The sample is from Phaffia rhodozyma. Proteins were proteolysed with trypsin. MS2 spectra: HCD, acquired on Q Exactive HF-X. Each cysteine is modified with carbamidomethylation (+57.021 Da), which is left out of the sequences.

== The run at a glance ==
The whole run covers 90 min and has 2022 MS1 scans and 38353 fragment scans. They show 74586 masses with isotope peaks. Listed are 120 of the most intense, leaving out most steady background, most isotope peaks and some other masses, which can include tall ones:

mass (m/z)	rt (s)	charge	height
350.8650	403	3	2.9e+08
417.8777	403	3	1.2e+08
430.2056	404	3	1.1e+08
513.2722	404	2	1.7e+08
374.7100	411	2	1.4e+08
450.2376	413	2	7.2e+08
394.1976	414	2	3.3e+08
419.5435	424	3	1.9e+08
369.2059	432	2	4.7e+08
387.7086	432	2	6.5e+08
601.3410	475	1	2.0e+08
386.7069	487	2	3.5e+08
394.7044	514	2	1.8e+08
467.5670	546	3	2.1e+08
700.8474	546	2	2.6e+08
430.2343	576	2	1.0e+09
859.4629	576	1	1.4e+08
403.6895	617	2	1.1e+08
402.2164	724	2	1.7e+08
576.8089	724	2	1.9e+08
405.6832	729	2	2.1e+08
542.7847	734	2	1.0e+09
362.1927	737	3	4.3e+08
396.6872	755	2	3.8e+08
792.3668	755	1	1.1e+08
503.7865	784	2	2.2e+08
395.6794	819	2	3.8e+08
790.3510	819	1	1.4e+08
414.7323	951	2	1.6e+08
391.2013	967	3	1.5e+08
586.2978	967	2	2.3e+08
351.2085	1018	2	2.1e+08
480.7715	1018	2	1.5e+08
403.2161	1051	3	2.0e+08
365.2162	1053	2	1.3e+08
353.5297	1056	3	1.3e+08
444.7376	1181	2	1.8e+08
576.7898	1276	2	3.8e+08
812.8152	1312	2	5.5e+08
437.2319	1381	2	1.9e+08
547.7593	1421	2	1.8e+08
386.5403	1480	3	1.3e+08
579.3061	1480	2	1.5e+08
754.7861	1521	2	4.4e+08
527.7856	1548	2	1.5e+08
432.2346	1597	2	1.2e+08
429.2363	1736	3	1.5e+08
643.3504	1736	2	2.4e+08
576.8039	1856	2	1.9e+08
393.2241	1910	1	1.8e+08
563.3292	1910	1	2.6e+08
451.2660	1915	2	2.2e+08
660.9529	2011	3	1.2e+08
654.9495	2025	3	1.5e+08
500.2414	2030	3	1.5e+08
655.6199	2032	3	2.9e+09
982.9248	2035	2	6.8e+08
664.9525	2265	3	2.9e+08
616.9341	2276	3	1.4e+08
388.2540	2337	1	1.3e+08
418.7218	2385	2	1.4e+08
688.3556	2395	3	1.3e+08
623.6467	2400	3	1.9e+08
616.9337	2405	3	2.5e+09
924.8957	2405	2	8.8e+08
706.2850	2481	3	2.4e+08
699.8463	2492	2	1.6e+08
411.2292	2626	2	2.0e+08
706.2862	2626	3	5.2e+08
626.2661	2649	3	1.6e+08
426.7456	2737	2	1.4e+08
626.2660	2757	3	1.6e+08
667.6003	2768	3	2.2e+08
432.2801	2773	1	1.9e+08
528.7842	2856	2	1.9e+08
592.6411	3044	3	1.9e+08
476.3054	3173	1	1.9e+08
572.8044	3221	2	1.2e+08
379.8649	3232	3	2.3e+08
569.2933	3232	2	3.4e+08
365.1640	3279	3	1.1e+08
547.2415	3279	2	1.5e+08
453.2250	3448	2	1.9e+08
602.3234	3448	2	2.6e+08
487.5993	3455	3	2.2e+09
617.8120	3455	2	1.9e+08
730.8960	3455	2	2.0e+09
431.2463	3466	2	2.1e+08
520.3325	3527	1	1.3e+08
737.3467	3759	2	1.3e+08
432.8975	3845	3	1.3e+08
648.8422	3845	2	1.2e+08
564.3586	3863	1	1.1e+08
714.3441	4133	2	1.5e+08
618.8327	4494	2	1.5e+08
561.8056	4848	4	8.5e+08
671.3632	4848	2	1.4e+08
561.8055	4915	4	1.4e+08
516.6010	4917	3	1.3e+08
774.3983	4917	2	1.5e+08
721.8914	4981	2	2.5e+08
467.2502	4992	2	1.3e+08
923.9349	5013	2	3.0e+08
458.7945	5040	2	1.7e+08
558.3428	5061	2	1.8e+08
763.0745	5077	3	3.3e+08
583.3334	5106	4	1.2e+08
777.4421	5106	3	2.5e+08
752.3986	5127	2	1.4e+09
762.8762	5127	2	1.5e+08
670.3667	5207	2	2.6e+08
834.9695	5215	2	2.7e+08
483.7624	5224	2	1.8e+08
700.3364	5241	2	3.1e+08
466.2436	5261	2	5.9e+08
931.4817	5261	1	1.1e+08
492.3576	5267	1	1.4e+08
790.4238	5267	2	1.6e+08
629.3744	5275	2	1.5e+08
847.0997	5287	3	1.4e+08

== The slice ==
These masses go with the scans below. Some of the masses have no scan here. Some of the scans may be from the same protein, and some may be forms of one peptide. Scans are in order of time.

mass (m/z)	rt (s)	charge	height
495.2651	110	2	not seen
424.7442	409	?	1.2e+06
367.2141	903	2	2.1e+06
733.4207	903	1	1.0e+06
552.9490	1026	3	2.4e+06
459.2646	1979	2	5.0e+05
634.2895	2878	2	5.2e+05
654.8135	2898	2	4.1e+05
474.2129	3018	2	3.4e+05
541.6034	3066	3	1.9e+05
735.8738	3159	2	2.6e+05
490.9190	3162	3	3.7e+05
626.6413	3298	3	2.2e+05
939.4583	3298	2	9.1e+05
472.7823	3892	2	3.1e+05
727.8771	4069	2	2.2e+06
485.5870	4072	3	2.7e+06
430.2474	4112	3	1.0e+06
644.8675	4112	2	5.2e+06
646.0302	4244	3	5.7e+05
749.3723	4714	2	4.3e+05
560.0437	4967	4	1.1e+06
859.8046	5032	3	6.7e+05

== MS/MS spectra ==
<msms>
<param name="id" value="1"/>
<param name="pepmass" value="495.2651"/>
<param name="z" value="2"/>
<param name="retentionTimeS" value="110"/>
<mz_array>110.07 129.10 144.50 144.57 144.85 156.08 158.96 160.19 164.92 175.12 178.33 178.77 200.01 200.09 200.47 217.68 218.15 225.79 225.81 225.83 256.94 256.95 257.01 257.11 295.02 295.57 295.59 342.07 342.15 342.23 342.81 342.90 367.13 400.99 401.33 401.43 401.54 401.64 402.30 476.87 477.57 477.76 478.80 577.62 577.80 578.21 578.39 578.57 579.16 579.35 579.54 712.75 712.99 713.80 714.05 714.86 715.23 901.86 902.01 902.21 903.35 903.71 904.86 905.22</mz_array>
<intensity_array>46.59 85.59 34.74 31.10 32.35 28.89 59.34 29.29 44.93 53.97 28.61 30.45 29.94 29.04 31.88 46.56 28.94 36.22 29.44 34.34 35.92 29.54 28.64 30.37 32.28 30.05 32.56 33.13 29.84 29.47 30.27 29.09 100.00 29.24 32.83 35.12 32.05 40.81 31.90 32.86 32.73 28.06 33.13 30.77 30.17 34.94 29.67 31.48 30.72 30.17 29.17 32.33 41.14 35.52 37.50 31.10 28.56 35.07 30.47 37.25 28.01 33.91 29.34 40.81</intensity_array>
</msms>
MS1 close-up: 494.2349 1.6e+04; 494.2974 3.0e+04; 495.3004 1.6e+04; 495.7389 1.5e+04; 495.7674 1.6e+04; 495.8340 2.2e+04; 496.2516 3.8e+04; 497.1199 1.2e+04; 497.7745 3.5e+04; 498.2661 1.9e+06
Marked peaks: none made
Leading candidate: no peptide assigned

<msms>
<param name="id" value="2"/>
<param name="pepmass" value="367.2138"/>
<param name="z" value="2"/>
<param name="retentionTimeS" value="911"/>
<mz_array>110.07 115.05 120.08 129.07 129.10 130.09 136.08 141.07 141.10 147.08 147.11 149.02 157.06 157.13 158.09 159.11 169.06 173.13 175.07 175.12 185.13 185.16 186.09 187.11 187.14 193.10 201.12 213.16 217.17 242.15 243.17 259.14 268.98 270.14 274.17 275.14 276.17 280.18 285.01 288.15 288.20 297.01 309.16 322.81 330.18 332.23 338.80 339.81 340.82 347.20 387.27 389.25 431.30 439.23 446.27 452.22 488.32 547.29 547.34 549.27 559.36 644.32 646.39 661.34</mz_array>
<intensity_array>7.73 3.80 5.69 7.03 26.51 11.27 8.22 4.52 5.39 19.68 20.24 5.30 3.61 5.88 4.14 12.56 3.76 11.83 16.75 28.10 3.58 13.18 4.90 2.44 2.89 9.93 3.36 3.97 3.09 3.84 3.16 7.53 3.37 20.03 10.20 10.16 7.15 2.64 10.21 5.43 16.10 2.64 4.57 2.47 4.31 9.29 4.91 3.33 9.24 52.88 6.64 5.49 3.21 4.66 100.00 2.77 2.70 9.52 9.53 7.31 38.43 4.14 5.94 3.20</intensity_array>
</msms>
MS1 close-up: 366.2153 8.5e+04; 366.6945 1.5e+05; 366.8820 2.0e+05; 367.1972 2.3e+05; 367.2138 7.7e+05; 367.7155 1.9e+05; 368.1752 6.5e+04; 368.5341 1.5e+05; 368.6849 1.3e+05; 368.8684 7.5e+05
Marked peaks: {"a2": 147.08, "b2-H2O": 157.06, "y1-NH3": 158.09, "internal SI-CO": 173.13, "b2": 175.07, "y1": 175.12, "internal IV-CO": 185.16, "internal SI": 201.12, "internal IV": 213.16, "y2-NH3": 259.14, "b3-H2O": 270.14, "y2": 276.17, "y5++": 280.18, "b3": 288.15, "y3-NH3": 330.18, "y3": 347.20, "y4": 446.27, "y5": 559.36, "y6": 646.39}
Leading candidate: SSIVATR - fairly confident, 95%
Protein: Thiamine thiazole synthase (A0A0F7SY35, Phaffia rhodozyma)

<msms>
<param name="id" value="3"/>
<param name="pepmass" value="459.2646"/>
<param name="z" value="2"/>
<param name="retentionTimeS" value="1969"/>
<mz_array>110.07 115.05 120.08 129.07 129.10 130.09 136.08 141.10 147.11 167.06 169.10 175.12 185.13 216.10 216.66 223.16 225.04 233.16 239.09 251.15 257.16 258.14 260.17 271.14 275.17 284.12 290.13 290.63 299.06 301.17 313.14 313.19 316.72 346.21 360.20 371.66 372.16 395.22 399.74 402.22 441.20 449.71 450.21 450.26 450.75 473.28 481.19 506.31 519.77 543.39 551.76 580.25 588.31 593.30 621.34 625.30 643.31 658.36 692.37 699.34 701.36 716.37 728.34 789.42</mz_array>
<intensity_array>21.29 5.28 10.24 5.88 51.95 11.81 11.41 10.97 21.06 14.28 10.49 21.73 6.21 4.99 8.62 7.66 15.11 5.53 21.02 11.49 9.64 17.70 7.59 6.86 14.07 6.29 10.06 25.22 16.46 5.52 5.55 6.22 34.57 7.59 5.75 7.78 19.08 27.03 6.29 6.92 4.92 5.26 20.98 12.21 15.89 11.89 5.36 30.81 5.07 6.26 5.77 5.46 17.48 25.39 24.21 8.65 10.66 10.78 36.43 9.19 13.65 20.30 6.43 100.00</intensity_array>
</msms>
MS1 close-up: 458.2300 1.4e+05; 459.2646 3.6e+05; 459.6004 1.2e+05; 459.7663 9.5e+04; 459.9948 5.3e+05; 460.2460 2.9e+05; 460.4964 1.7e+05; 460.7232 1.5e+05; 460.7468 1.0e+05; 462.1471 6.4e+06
Marked peaks: {"imm. F": 120.08, "y1": 175.12, "internal PAD": 284.12, "y7++": 395.22, "p-H2O++": 450.26, "p-NH3++": 450.75, "y4": 506.31, "y5": 621.34, "y6": 692.37, "y7": 789.42}
Leading candidate: KPADAFLR - confident, 99%
Protein: Thiamine thiazole synthase (A0A0F7SY35, Phaffia rhodozyma)

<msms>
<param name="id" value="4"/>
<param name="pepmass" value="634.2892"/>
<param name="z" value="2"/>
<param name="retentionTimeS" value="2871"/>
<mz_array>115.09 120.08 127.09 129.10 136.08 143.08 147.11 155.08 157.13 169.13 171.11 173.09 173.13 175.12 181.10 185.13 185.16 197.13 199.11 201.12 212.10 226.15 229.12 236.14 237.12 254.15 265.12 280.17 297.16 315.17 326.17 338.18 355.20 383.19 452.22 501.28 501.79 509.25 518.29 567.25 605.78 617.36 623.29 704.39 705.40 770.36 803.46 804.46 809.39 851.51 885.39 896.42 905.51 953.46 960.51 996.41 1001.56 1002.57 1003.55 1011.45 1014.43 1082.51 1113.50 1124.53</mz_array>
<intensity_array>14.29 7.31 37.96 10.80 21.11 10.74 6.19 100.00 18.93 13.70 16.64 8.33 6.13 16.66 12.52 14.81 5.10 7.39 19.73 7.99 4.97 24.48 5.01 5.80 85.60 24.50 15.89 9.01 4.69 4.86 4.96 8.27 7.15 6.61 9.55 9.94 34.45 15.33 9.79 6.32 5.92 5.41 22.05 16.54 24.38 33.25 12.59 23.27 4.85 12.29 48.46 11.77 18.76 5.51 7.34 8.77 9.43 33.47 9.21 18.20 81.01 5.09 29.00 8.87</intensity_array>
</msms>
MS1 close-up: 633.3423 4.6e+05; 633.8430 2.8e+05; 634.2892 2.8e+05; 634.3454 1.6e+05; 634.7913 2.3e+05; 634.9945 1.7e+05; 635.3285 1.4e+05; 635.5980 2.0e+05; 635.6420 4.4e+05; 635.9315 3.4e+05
Marked peaks: {"imm. F": 120.08, "a2": 127.09, "imm. Y": 136.08, "b2": 155.08, "internal PV-CO": 169.13, "y1": 175.12, "internal PV": 197.13, "internal VE-CO": 201.12, "a3": 226.15, "internal VE": 229.12, "b3-H2O": 236.14, "b3": 254.15, "internal PVE": 326.17, "y2": 338.18, "a4": 355.20, "b4": 383.19, "y3": 452.22, "y4": 509.25, "y10++": 605.78, "y5": 623.29, "y6": 770.36, "y7": 885.39, "y8-H2O": 996.41, "y8": 1014.43, "y9": 1113.50}
Leading candidate: GPVEDFNGNYR - confident, 99%
Protein: Thiamine thiazole synthase (A0A0F7SY35, Phaffia rhodozyma)
Likely co-fragmented peptide: TYPTVSVSQGVK, charge 2, m/z 633.34; its peaks: y1 147.11, b2 265.12, y5 518.29, y6 617.36, y7 704.39, y8 803.46, y10 1001.56

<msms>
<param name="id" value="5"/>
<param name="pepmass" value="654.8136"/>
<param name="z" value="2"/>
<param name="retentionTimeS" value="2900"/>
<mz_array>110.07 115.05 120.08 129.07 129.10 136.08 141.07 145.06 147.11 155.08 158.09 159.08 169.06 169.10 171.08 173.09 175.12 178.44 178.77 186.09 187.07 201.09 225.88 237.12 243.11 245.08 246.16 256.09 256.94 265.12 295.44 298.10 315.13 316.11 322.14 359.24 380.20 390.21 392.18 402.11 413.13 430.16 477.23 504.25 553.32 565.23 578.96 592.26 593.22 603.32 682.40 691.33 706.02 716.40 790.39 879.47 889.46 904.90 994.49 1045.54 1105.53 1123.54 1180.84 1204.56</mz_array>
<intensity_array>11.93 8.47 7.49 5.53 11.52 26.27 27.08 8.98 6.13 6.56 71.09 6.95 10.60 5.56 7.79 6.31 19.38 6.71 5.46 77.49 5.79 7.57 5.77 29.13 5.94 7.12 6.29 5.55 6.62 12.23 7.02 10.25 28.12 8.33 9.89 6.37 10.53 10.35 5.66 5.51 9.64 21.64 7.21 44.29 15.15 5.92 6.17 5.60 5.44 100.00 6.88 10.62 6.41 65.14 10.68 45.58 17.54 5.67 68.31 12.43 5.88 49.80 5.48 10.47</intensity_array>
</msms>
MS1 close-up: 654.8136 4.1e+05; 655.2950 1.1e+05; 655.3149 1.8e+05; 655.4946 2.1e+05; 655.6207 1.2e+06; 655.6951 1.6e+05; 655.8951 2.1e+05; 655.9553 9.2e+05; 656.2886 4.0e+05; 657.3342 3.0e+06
Marked peaks: {"imm. Y": 136.08, "a2": 158.09, "b2-NH3": 169.06, "internal AE-CO": 173.09, "y1": 175.12, "b2": 186.09, "internal AE": 201.09, "internal ED": 245.08, "b3-NH3": 298.10, "b3": 315.13, "internal AED": 316.11, "y3": 390.21, "internal DYI": 392.18, "b4-NH3": 413.13, "b4": 430.16, "y4": 504.25, "a5": 565.23, "b5": 593.22, "y5": 603.32, "y6": 716.40, "y7": 879.47, "y8": 994.49, "y9-H2O": 1105.53, "y9": 1123.54}
Leading candidate: NAEDYIVNNTR - confident, 99%
Protein: Thiamine thiazole synthase (A0A0F7SY35, Phaffia rhodozyma)

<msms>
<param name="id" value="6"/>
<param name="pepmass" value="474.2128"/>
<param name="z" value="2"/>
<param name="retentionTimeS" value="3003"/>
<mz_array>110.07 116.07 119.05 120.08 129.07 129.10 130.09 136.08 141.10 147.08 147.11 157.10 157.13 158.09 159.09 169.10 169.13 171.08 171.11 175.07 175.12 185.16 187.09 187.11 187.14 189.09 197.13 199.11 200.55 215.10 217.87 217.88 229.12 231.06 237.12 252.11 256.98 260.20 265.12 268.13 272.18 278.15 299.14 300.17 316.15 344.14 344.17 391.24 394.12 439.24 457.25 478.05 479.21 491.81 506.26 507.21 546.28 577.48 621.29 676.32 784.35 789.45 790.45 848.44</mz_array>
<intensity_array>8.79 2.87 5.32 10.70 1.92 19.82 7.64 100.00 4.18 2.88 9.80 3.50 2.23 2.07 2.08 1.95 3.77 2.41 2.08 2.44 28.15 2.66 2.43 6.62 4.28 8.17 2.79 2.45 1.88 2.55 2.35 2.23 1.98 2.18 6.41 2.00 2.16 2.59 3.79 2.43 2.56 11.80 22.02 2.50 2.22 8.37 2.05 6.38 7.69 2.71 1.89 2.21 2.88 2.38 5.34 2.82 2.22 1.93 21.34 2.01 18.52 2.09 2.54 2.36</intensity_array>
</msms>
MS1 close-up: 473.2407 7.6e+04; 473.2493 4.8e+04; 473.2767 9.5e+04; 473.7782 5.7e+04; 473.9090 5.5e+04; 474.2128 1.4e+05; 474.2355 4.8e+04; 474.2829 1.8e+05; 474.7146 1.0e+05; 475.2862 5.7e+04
Marked peaks: {"y1-H2O": 129.10, "y1-NH3": 130.09, "imm. Y": 136.08, "y1": 147.11, "internal DL": 229.12, "internal DD": 231.06, "y2": 278.15, "a2": 299.14, "internal DDL": 344.14, "y3": 391.24, "internal YDD": 394.12, "y4": 506.26, "internal YDDL": 507.21, "y5": 621.29, "y6": 784.35}
Leading candidate: YYDDLMK - confident, 99%
Protein: Thiamine thiazole synthase (A0A0F7SY35, Phaffia rhodozyma)

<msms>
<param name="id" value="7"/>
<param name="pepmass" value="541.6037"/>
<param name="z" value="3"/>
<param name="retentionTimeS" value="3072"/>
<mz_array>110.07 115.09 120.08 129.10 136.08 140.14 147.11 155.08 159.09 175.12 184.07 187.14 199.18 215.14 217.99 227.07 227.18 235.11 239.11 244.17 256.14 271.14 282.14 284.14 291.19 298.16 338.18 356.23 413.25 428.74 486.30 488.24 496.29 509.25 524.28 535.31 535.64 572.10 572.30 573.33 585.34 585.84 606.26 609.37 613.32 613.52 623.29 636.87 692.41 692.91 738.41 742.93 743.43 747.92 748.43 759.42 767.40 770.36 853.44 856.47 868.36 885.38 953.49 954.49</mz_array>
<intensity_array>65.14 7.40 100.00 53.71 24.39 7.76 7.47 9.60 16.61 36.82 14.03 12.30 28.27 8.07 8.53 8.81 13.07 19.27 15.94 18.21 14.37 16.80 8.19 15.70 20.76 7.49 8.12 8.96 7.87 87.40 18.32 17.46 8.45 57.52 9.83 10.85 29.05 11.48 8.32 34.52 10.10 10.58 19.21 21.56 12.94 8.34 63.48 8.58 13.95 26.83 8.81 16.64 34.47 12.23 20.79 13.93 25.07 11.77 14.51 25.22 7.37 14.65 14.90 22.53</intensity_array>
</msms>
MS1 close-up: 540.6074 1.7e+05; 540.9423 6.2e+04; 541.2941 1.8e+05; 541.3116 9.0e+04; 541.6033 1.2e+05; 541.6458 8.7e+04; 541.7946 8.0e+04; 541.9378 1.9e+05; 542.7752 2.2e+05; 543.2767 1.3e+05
Relative to scan 4, this peptide measures about 355.23 Da heavier. Recurring here: that scan's y1, y2, y4, y5, y6 and y7. Moved by the same mass: scan 4's b3 to 609.37 (b5 here), b4 to 738.41 (b6 here).
Marked peaks: {"imm. F": 120.08, "imm. Y": 136.08, "y1": 175.12, "y2": 338.18, "b2": 356.23, "b3": 413.25, "internal K(gg)GPV": 496.29, "y4": 509.25, "y5-NH3": 606.26, "b5": 609.37, "y5": 623.29, "b6": 738.41, "y6": 770.36, "b7": 853.44, "y7-NH3": 868.36, "y7": 885.38}
Leading candidate: IK(gg)GPVEDFNGNYR - confident, 99%
Protein: Thiamine thiazole synthase (A0A0F7SY35, Phaffia rhodozyma)

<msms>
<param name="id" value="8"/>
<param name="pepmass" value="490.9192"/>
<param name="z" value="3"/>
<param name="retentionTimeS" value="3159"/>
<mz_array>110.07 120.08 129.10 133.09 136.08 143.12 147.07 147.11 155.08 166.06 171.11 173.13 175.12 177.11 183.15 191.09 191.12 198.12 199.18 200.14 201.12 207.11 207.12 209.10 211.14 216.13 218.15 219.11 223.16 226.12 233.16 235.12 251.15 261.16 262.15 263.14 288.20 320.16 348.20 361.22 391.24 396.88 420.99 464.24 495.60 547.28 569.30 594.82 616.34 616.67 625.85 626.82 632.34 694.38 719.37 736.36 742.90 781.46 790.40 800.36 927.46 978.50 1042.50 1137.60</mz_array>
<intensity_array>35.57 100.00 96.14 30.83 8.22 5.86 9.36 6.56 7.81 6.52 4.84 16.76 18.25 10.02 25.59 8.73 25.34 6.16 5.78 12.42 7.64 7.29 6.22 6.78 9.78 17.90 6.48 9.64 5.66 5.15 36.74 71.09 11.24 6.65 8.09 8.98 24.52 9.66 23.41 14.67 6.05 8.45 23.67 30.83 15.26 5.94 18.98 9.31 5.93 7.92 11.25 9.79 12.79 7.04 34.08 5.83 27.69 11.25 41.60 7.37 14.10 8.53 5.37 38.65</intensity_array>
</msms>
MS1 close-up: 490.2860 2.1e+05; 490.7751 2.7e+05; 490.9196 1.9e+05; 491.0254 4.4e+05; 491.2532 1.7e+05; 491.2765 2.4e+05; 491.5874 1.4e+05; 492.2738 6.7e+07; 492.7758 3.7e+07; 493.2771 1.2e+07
Marked peaks: {"imm. F": 120.08, "imm. Y": 136.08, "y1": 175.12, "a2": 191.12, "b2": 219.11, "y2": 262.15, "y3": 361.22, "y9-CH4SO++": 594.82, "y9++": 626.82, "y6-CH4SO": 736.36, "y6": 800.36, "y7-CH4SO": 978.50, "y7": 1042.50}
Leading candidate: FAPIK(gg)EYM(ox)VSR - confident, 99%
Protein: Thiamine thiazole synthase (A0A0F7SY35, Phaffia rhodozyma)
Likely co-fragmented peptide: LFSKPHLPIHASSQEIR, charge 4, m/z 490.77; its peaks: b2 261.16, y2 288.20, y5 632.34, y6 719.37, y7 790.40, y8 927.46, y10 1137.60

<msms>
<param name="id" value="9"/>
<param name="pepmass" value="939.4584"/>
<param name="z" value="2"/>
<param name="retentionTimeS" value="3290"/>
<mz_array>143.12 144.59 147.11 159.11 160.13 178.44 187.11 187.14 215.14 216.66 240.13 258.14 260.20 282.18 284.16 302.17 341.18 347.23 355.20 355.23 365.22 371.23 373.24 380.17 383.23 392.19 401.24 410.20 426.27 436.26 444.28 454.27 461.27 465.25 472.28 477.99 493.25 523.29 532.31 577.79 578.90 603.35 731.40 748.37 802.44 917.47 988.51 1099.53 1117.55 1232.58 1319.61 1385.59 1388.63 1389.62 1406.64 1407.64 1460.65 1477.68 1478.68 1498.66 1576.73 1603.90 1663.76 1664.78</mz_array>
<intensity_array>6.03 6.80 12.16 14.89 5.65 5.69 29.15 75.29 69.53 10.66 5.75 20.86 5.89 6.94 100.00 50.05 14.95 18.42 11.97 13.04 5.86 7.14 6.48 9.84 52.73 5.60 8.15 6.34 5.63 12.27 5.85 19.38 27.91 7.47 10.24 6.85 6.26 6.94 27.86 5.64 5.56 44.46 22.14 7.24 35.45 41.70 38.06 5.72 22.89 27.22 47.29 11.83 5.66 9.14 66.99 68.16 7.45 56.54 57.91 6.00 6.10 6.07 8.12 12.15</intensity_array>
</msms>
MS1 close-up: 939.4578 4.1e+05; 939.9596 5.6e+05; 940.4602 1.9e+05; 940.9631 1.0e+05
Marked peaks: {"y1": 147.11, "internal SV-CO": 159.11, "internal SV": 187.11, "a2": 187.14, "b2": 215.14, "internal SVA-H2O": 240.13, "internal SVA": 258.14, "y2": 260.20, "b3-H2O": 284.16, "b3": 302.17, "y3": 347.23, "internal LSVA": 371.23, "a4": 373.24, "b4-H2O": 383.23, "b4": 401.24, "a5": 444.28, "b5-H2O": 454.27, "y4": 461.27, "b5": 472.28, "y5": 532.31, "y6": 603.35, "y7": 731.40, "y8": 802.44, "y9": 917.47, "y10": 988.51, "y11-H2O": 1099.53, "y11": 1117.55, "y12": 1232.58, "y13": 1319.61, "y14-H2O": 1388.63, "y14-NH3": 1389.62, "y14": 1406.64, "y14 M+1": 1407.64, "y15-NH3": 1460.65, "y15": 1477.68, "y15 M+1": 1478.68, "y16": 1576.73, "y17": 1663.76}
Leading candidate: TLSVASSDEADAQAANSIK - confident, 99%
Protein: Thiamine thiazole synthase (A0A0F7SY35, Phaffia rhodozyma)

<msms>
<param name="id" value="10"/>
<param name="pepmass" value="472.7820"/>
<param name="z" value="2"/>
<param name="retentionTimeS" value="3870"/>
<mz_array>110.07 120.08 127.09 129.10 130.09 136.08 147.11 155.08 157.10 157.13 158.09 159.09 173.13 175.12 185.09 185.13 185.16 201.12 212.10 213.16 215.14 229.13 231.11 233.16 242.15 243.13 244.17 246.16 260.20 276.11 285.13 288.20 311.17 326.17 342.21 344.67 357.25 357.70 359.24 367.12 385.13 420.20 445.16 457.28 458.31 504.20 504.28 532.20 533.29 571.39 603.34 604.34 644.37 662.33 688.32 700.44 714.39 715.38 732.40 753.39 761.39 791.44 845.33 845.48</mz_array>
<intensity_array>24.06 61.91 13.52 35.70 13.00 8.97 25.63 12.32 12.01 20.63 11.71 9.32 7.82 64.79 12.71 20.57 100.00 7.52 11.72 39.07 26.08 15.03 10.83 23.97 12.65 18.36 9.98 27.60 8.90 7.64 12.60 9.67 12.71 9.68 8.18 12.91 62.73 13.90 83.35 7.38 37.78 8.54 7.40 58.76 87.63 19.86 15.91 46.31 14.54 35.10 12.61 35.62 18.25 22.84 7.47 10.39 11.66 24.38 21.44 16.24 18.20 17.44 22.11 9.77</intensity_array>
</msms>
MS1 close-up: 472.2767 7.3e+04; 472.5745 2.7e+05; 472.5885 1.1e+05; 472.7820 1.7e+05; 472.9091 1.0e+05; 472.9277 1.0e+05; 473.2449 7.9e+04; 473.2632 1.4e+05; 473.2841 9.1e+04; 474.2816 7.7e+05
Marked peaks: {"imm. F": 120.08, "y1-H2O": 129.10, "y1-NH3": 130.09, "y1": 147.11, "a2": 185.16, "b2": 213.16, "internal PNV": 311.17, "y3-H2O": 342.21, "y4": 457.28, "y5": 604.34, "y6-NH3": 715.38, "y6": 732.40, "y7": 845.48}
Leading candidate: VLQFPNVK - confident, 99%
Protein: Thiamine thiazole synthase (A0A0F7SY35, Phaffia rhodozyma)
Likely co-fragmented peptide: SCHFPSEIVIAR, charge 3, m/z 472.57; its peaks: y1 175.12, y2 246.16, y3 359.24, b3 385.13, y4 458.31, b4 532.20, y5 571.39, y6 700.44, b7 845.33

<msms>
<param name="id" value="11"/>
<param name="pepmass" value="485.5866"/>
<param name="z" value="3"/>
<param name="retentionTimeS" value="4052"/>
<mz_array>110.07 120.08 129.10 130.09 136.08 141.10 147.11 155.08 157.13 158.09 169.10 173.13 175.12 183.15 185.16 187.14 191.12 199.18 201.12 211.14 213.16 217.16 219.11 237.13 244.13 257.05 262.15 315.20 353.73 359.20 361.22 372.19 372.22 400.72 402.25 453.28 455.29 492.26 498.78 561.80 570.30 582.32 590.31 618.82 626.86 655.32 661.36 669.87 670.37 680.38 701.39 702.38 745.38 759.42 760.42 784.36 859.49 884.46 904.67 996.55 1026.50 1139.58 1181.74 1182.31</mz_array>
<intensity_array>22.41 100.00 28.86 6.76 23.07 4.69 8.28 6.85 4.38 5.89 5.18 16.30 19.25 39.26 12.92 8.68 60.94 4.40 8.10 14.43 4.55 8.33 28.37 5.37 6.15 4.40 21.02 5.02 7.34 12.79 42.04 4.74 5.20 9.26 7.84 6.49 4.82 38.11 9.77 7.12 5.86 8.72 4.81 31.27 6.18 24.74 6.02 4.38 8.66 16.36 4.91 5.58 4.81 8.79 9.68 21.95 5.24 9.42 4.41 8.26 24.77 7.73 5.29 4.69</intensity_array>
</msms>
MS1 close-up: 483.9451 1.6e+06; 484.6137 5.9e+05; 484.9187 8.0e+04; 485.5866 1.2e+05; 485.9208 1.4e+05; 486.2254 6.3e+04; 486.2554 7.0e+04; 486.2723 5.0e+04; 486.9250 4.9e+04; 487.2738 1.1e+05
Compared with scan 8, this peptide measures about 16.00 Da lighter. Shared peaks include that scan's b2, y1, y2 and y3. Moved by the same mass, divided by the ion's charge: that scan's y6 to 784.36, y7 to 1026.50, y9++ to 618.82.
Marked peaks: {"imm. F": 120.08, "imm. Y": 136.08, "internal AP-CO": 141.10, "y1-NH3": 158.09, "internal AP": 169.10, "y1": 175.12, "internal PI-CO": 183.15, "a2": 191.12, "internal PI": 211.14, "b2": 219.11, "y2": 262.15, "y3": 361.22, "internal K(gg)E": 372.19, "b6++": 400.72, "internal PIK(gg)": 453.28, "y4": 492.26, "y8++": 570.30, "internal PIK(gg)E": 582.32, "y9++": 618.82, "y5": 655.32, "internal PIK(gg)EY": 745.38, "y6": 784.36, "y7": 1026.50, "y8": 1139.58}
Leading candidate: FAPIK(gg)EYMVSR - confident, 99%
Protein: Thiamine thiazole synthase (A0A0F7SY35, Phaffia rhodozyma)

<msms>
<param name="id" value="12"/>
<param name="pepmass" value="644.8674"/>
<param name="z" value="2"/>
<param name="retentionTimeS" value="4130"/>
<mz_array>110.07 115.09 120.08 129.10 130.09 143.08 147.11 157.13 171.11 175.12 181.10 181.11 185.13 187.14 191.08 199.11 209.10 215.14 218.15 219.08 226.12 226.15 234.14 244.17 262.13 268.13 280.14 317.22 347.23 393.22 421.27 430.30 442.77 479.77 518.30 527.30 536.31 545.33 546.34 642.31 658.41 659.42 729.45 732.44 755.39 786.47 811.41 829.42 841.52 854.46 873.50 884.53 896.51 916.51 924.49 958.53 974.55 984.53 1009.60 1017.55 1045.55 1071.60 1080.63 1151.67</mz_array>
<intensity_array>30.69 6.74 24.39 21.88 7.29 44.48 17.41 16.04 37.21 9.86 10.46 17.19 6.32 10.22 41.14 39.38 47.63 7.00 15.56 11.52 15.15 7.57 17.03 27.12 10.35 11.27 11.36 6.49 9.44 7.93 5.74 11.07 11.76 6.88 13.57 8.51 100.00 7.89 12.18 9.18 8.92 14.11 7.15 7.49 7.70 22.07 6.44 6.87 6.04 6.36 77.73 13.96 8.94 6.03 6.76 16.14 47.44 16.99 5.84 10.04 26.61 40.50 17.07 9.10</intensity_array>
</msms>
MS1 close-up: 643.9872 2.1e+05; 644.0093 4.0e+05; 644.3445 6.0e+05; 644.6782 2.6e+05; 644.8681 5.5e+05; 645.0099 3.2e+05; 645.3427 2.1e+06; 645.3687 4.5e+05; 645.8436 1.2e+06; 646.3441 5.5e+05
Marked peaks: {"imm. H": 110.07, "imm. F": 120.08, "y1-H2O": 129.10, "y1-NH3": 130.09, "y1": 147.11, "a2": 181.11, "b2": 209.10, "y2": 234.14, "b3-H2O": 262.13, "b3": 280.14, "y3": 347.23, "b4": 393.22, "b8-H2O": 811.41, "b8": 829.42, "y8": 896.51, "b9-H2O": 924.49, "y9": 1009.60, "y10": 1080.63, "y11": 1151.67}
Leading candidate: HAALFTSTILSK - confident, 99%
Protein: Thiamine thiazole synthase (A0A0F7SY35, Phaffia rhodozyma)
Likely co-fragmented peptide: SMPTSGAIDLVAK, charge 2, m/z 645.34; its peaks: y2 218.15, b2 219.08, y3 317.22, y4 430.30, y5 545.33, y6 658.41, y7 729.45, y8 786.47, y9 873.50, y10 974.55, y11 1071.60

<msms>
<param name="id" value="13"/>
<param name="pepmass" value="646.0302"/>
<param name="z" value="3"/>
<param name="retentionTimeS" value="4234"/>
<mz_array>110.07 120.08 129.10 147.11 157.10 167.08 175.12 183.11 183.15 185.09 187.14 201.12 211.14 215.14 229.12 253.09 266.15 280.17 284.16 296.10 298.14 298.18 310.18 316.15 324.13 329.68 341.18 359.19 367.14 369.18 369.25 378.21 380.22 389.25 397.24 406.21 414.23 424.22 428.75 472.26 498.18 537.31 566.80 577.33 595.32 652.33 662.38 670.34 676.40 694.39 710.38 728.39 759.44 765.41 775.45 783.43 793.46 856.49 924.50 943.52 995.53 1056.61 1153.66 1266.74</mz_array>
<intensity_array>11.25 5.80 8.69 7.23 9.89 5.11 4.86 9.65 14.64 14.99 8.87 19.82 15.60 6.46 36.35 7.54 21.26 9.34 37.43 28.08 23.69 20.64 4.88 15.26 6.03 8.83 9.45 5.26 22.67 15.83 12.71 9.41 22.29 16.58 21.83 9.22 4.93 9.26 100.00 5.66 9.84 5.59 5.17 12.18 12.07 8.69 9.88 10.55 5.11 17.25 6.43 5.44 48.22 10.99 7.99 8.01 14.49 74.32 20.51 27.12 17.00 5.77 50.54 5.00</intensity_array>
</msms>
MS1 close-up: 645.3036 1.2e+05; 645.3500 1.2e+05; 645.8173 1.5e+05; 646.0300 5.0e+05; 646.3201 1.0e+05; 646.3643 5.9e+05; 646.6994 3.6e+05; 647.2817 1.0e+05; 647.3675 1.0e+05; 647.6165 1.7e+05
Marked peaks: {"y1-H2O": 129.10, "y1": 147.11, "internal PS-CO": 157.10, "internal PS-H2O": 167.08, "internal LP-CO": 183.15, "internal PS": 185.09, "a2": 201.12, "internal LP": 211.14, "b2": 229.12, "internal PSV-H2O": 266.15, "internal PLS-H2O": 280.17, "internal PSV": 284.16, "b3-H2O": 298.14, "internal PLS": 298.18, "b3": 316.15, "b4-H2O": 369.18, "y6++": 380.22, "y2": 389.25, "internal PSVL": 397.24, "y7++": 428.75, "y8++": 472.26, "y10++": 577.33, "b7-H2O": 652.33, "y5": 662.38, "b7": 670.34, "internal PPSSVK(gg)": 710.38, "y6": 759.44, "b8-H2O": 765.41, "y14++": 775.45, "b8": 783.43, "y7": 856.49, "y8": 943.52, "y9": 1056.61, "y10": 1153.66, "y11": 1266.74}
Leading candidate: LDSAPSVLPLSPPSSVK(gg)K - confident, 99%
Protein: Thiamine thiazole synthase (A0A0F7SY35, Phaffia rhodozyma)

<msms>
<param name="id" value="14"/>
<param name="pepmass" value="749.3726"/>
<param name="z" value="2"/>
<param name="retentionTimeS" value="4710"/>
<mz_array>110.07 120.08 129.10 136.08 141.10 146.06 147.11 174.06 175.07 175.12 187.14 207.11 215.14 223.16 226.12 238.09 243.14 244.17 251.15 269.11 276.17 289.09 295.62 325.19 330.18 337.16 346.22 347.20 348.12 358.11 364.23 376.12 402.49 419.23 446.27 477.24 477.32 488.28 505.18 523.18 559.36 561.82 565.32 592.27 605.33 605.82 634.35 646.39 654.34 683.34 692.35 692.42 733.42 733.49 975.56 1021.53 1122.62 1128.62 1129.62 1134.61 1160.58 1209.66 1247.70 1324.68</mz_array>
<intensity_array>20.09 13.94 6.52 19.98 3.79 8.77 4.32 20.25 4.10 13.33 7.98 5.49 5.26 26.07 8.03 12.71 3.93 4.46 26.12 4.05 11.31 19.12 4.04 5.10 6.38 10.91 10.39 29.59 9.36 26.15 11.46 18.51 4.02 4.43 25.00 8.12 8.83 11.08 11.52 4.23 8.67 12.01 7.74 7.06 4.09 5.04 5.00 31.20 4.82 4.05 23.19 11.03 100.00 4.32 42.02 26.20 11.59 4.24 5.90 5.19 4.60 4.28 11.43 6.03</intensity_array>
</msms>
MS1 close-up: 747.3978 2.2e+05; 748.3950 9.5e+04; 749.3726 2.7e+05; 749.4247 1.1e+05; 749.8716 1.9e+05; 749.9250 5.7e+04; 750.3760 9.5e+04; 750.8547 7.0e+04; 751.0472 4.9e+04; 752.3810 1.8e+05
Relative to scan 2, this peptide measures about 764.32 Da heavier. Shared peaks include scan 2's y1, y2, y3, y4, y5 and y6.
Marked peaks: {"imm. F": 120.08, "a1": 146.06, "b1": 174.06, "internal SS": 175.07, "y1": 175.12, "y2": 276.17, "b2": 289.09, "y3-NH3": 330.18, "y3": 347.20, "a3": 348.12, "b3-H2O": 358.11, "b3": 376.12, "y4": 446.27, "internal SFK(gg)": 477.24, "y8++": 488.28, "b4-H2O": 505.18, "b4": 523.18, "y5": 559.36, "y9++": 561.82, "internal DSFK(gg)": 592.27, "y10++": 605.33, "y6": 646.39, "y11-NH3++": 654.34, "y7": 733.42, "y8": 975.56, "y9": 1122.62, "y10": 1209.66, "y11": 1324.68}
Leading candidate: (ac)-MDSFK(gg)SSIVATR - confident, 99%
Protein: Thiamine thiazole synthase (A0A0F7SY35, Phaffia rhodozyma)
Likely co-fragmented peptide: HILLPASSFISNAK, charge 2, m/z 749.43; its peaks: y1 147.11, b2 251.15, b3 364.23, y4 419.23, b4 477.32, y10 1021.53, y11 1134.61, y12 1247.70

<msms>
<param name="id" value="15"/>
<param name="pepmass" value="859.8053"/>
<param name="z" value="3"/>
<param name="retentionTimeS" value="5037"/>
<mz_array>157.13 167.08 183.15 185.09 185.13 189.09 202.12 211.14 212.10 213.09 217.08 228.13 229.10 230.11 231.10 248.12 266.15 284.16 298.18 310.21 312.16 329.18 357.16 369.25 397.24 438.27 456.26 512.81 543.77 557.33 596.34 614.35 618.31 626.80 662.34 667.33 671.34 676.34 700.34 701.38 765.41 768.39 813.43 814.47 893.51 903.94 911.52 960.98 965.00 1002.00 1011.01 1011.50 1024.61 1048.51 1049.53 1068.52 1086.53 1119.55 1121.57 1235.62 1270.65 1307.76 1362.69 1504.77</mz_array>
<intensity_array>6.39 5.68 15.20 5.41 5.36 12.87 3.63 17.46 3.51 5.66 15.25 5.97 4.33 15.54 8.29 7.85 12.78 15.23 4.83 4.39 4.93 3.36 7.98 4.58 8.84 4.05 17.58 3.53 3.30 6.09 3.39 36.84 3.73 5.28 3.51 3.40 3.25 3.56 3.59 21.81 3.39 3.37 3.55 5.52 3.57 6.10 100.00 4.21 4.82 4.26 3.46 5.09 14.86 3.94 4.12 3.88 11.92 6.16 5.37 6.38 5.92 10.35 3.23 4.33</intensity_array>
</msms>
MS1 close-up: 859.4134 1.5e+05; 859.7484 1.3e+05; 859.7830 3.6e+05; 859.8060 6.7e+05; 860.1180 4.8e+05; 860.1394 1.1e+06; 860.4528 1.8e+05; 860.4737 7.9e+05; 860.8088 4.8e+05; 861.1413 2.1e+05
Marked peaks: {"a2": 157.13, "internal PS-H2O": 167.08, "internal LP-CO": 183.15, "internal PS": 185.09, "b2": 185.13, "internal QT-CO": 202.12, "internal LP": 211.14, "internal QT-H2O": 212.10, "internal PM": 229.10, "internal QT": 230.11, "internal PSV-H2O": 266.15, "internal PSV": 284.16, "internal PLS": 298.18, "internal VLP": 310.21, "internal PMQ": 357.16, "internal PSVL": 397.24, "y9++": 456.26, "y10++": 512.81, "y6-H2O": 596.34, "y6": 614.35, "internal PMQTK(gg)": 700.34, "y7": 701.38, "b14-H2O++": 768.39, "internal PMQTK(gg)L": 813.43, "y8": 814.47, "y9-H2O": 893.51, "y9": 911.52, "y10": 1024.61, "b11": 1270.65, "y13": 1307.76}
Leading candidate: LAPMQTK(gg)LDSAPSVLPLSPPSSVK - fairly confident, 90%
Protein: Thiamine thiazole synthase (A0A0F7SY35, Phaffia rhodozyma)

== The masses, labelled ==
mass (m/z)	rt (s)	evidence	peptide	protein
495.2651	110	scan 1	unassigned	-
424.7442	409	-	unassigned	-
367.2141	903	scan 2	SSIVATR	Thiamine thiazole synthase (A0A0F7SY35)
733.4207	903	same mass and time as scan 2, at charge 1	SSIVATR	Thiamine thiazole synthase (A0A0F7SY35)
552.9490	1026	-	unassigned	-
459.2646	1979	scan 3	KPADAFLR	Thiamine thiazole synthase (A0A0F7SY35)
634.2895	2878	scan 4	GPVEDFNGNYR	Thiamine thiazole synthase (A0A0F7SY35)
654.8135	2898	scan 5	NAEDYIVNNTR	Thiamine thiazole synthase (A0A0F7SY35)
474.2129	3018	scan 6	YYDDLMK	Thiamine thiazole synthase (A0A0F7SY35)
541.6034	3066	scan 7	IK(gg)GPVEDFNGNYR	Thiamine thiazole synthase (A0A0F7SY35)
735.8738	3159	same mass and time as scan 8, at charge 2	FAPIK(gg)EYM(ox)VSR	Thiamine thiazole synthase (A0A0F7SY35)
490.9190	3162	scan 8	FAPIK(gg)EYM(ox)VSR	Thiamine thiazole synthase (A0A0F7SY35)
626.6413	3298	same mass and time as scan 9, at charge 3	TLSVASSDEADAQAANSIK	Thiamine thiazole synthase (A0A0F7SY35)
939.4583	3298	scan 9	TLSVASSDEADAQAANSIK	Thiamine thiazole synthase (A0A0F7SY35)
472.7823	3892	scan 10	VLQFPNVK	Thiamine thiazole synthase (A0A0F7SY35)
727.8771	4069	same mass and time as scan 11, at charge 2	FAPIK(gg)EYMVSR	Thiamine thiazole synthase (A0A0F7SY35)
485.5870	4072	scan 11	FAPIK(gg)EYMVSR	Thiamine thiazole synthase (A0A0F7SY35)
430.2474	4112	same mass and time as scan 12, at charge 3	HAALFTSTILSK	Thiamine thiazole synthase (A0A0F7SY35)
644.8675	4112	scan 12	HAALFTSTILSK	Thiamine thiazole synthase (A0A0F7SY35)
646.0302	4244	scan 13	LDSAPSVLPLSPPSSVK(gg)K	Thiamine thiazole synthase (A0A0F7SY35)
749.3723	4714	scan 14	(ac)-MDSFK(gg)SSIVATR	Thiamine thiazole synthase (A0A0F7SY35)
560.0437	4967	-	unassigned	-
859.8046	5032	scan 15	LAPMQTK(gg)LDSAPSVLPLSPPSSVK	Thiamine thiazole synthase (A0A0F7SY35)

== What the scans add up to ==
- Scans 2, 3, 4, 5, 6, 7, 8, 9, 10, 11, 12, 13, 14 and 15: 13 peptides of Thiamine thiazole synthase (A0A0F7SY35, Phaffia rhodozyma). These scans cover residues 1-78, 84-90, 148-155, 172-191 and 282-292 of its 359 residues.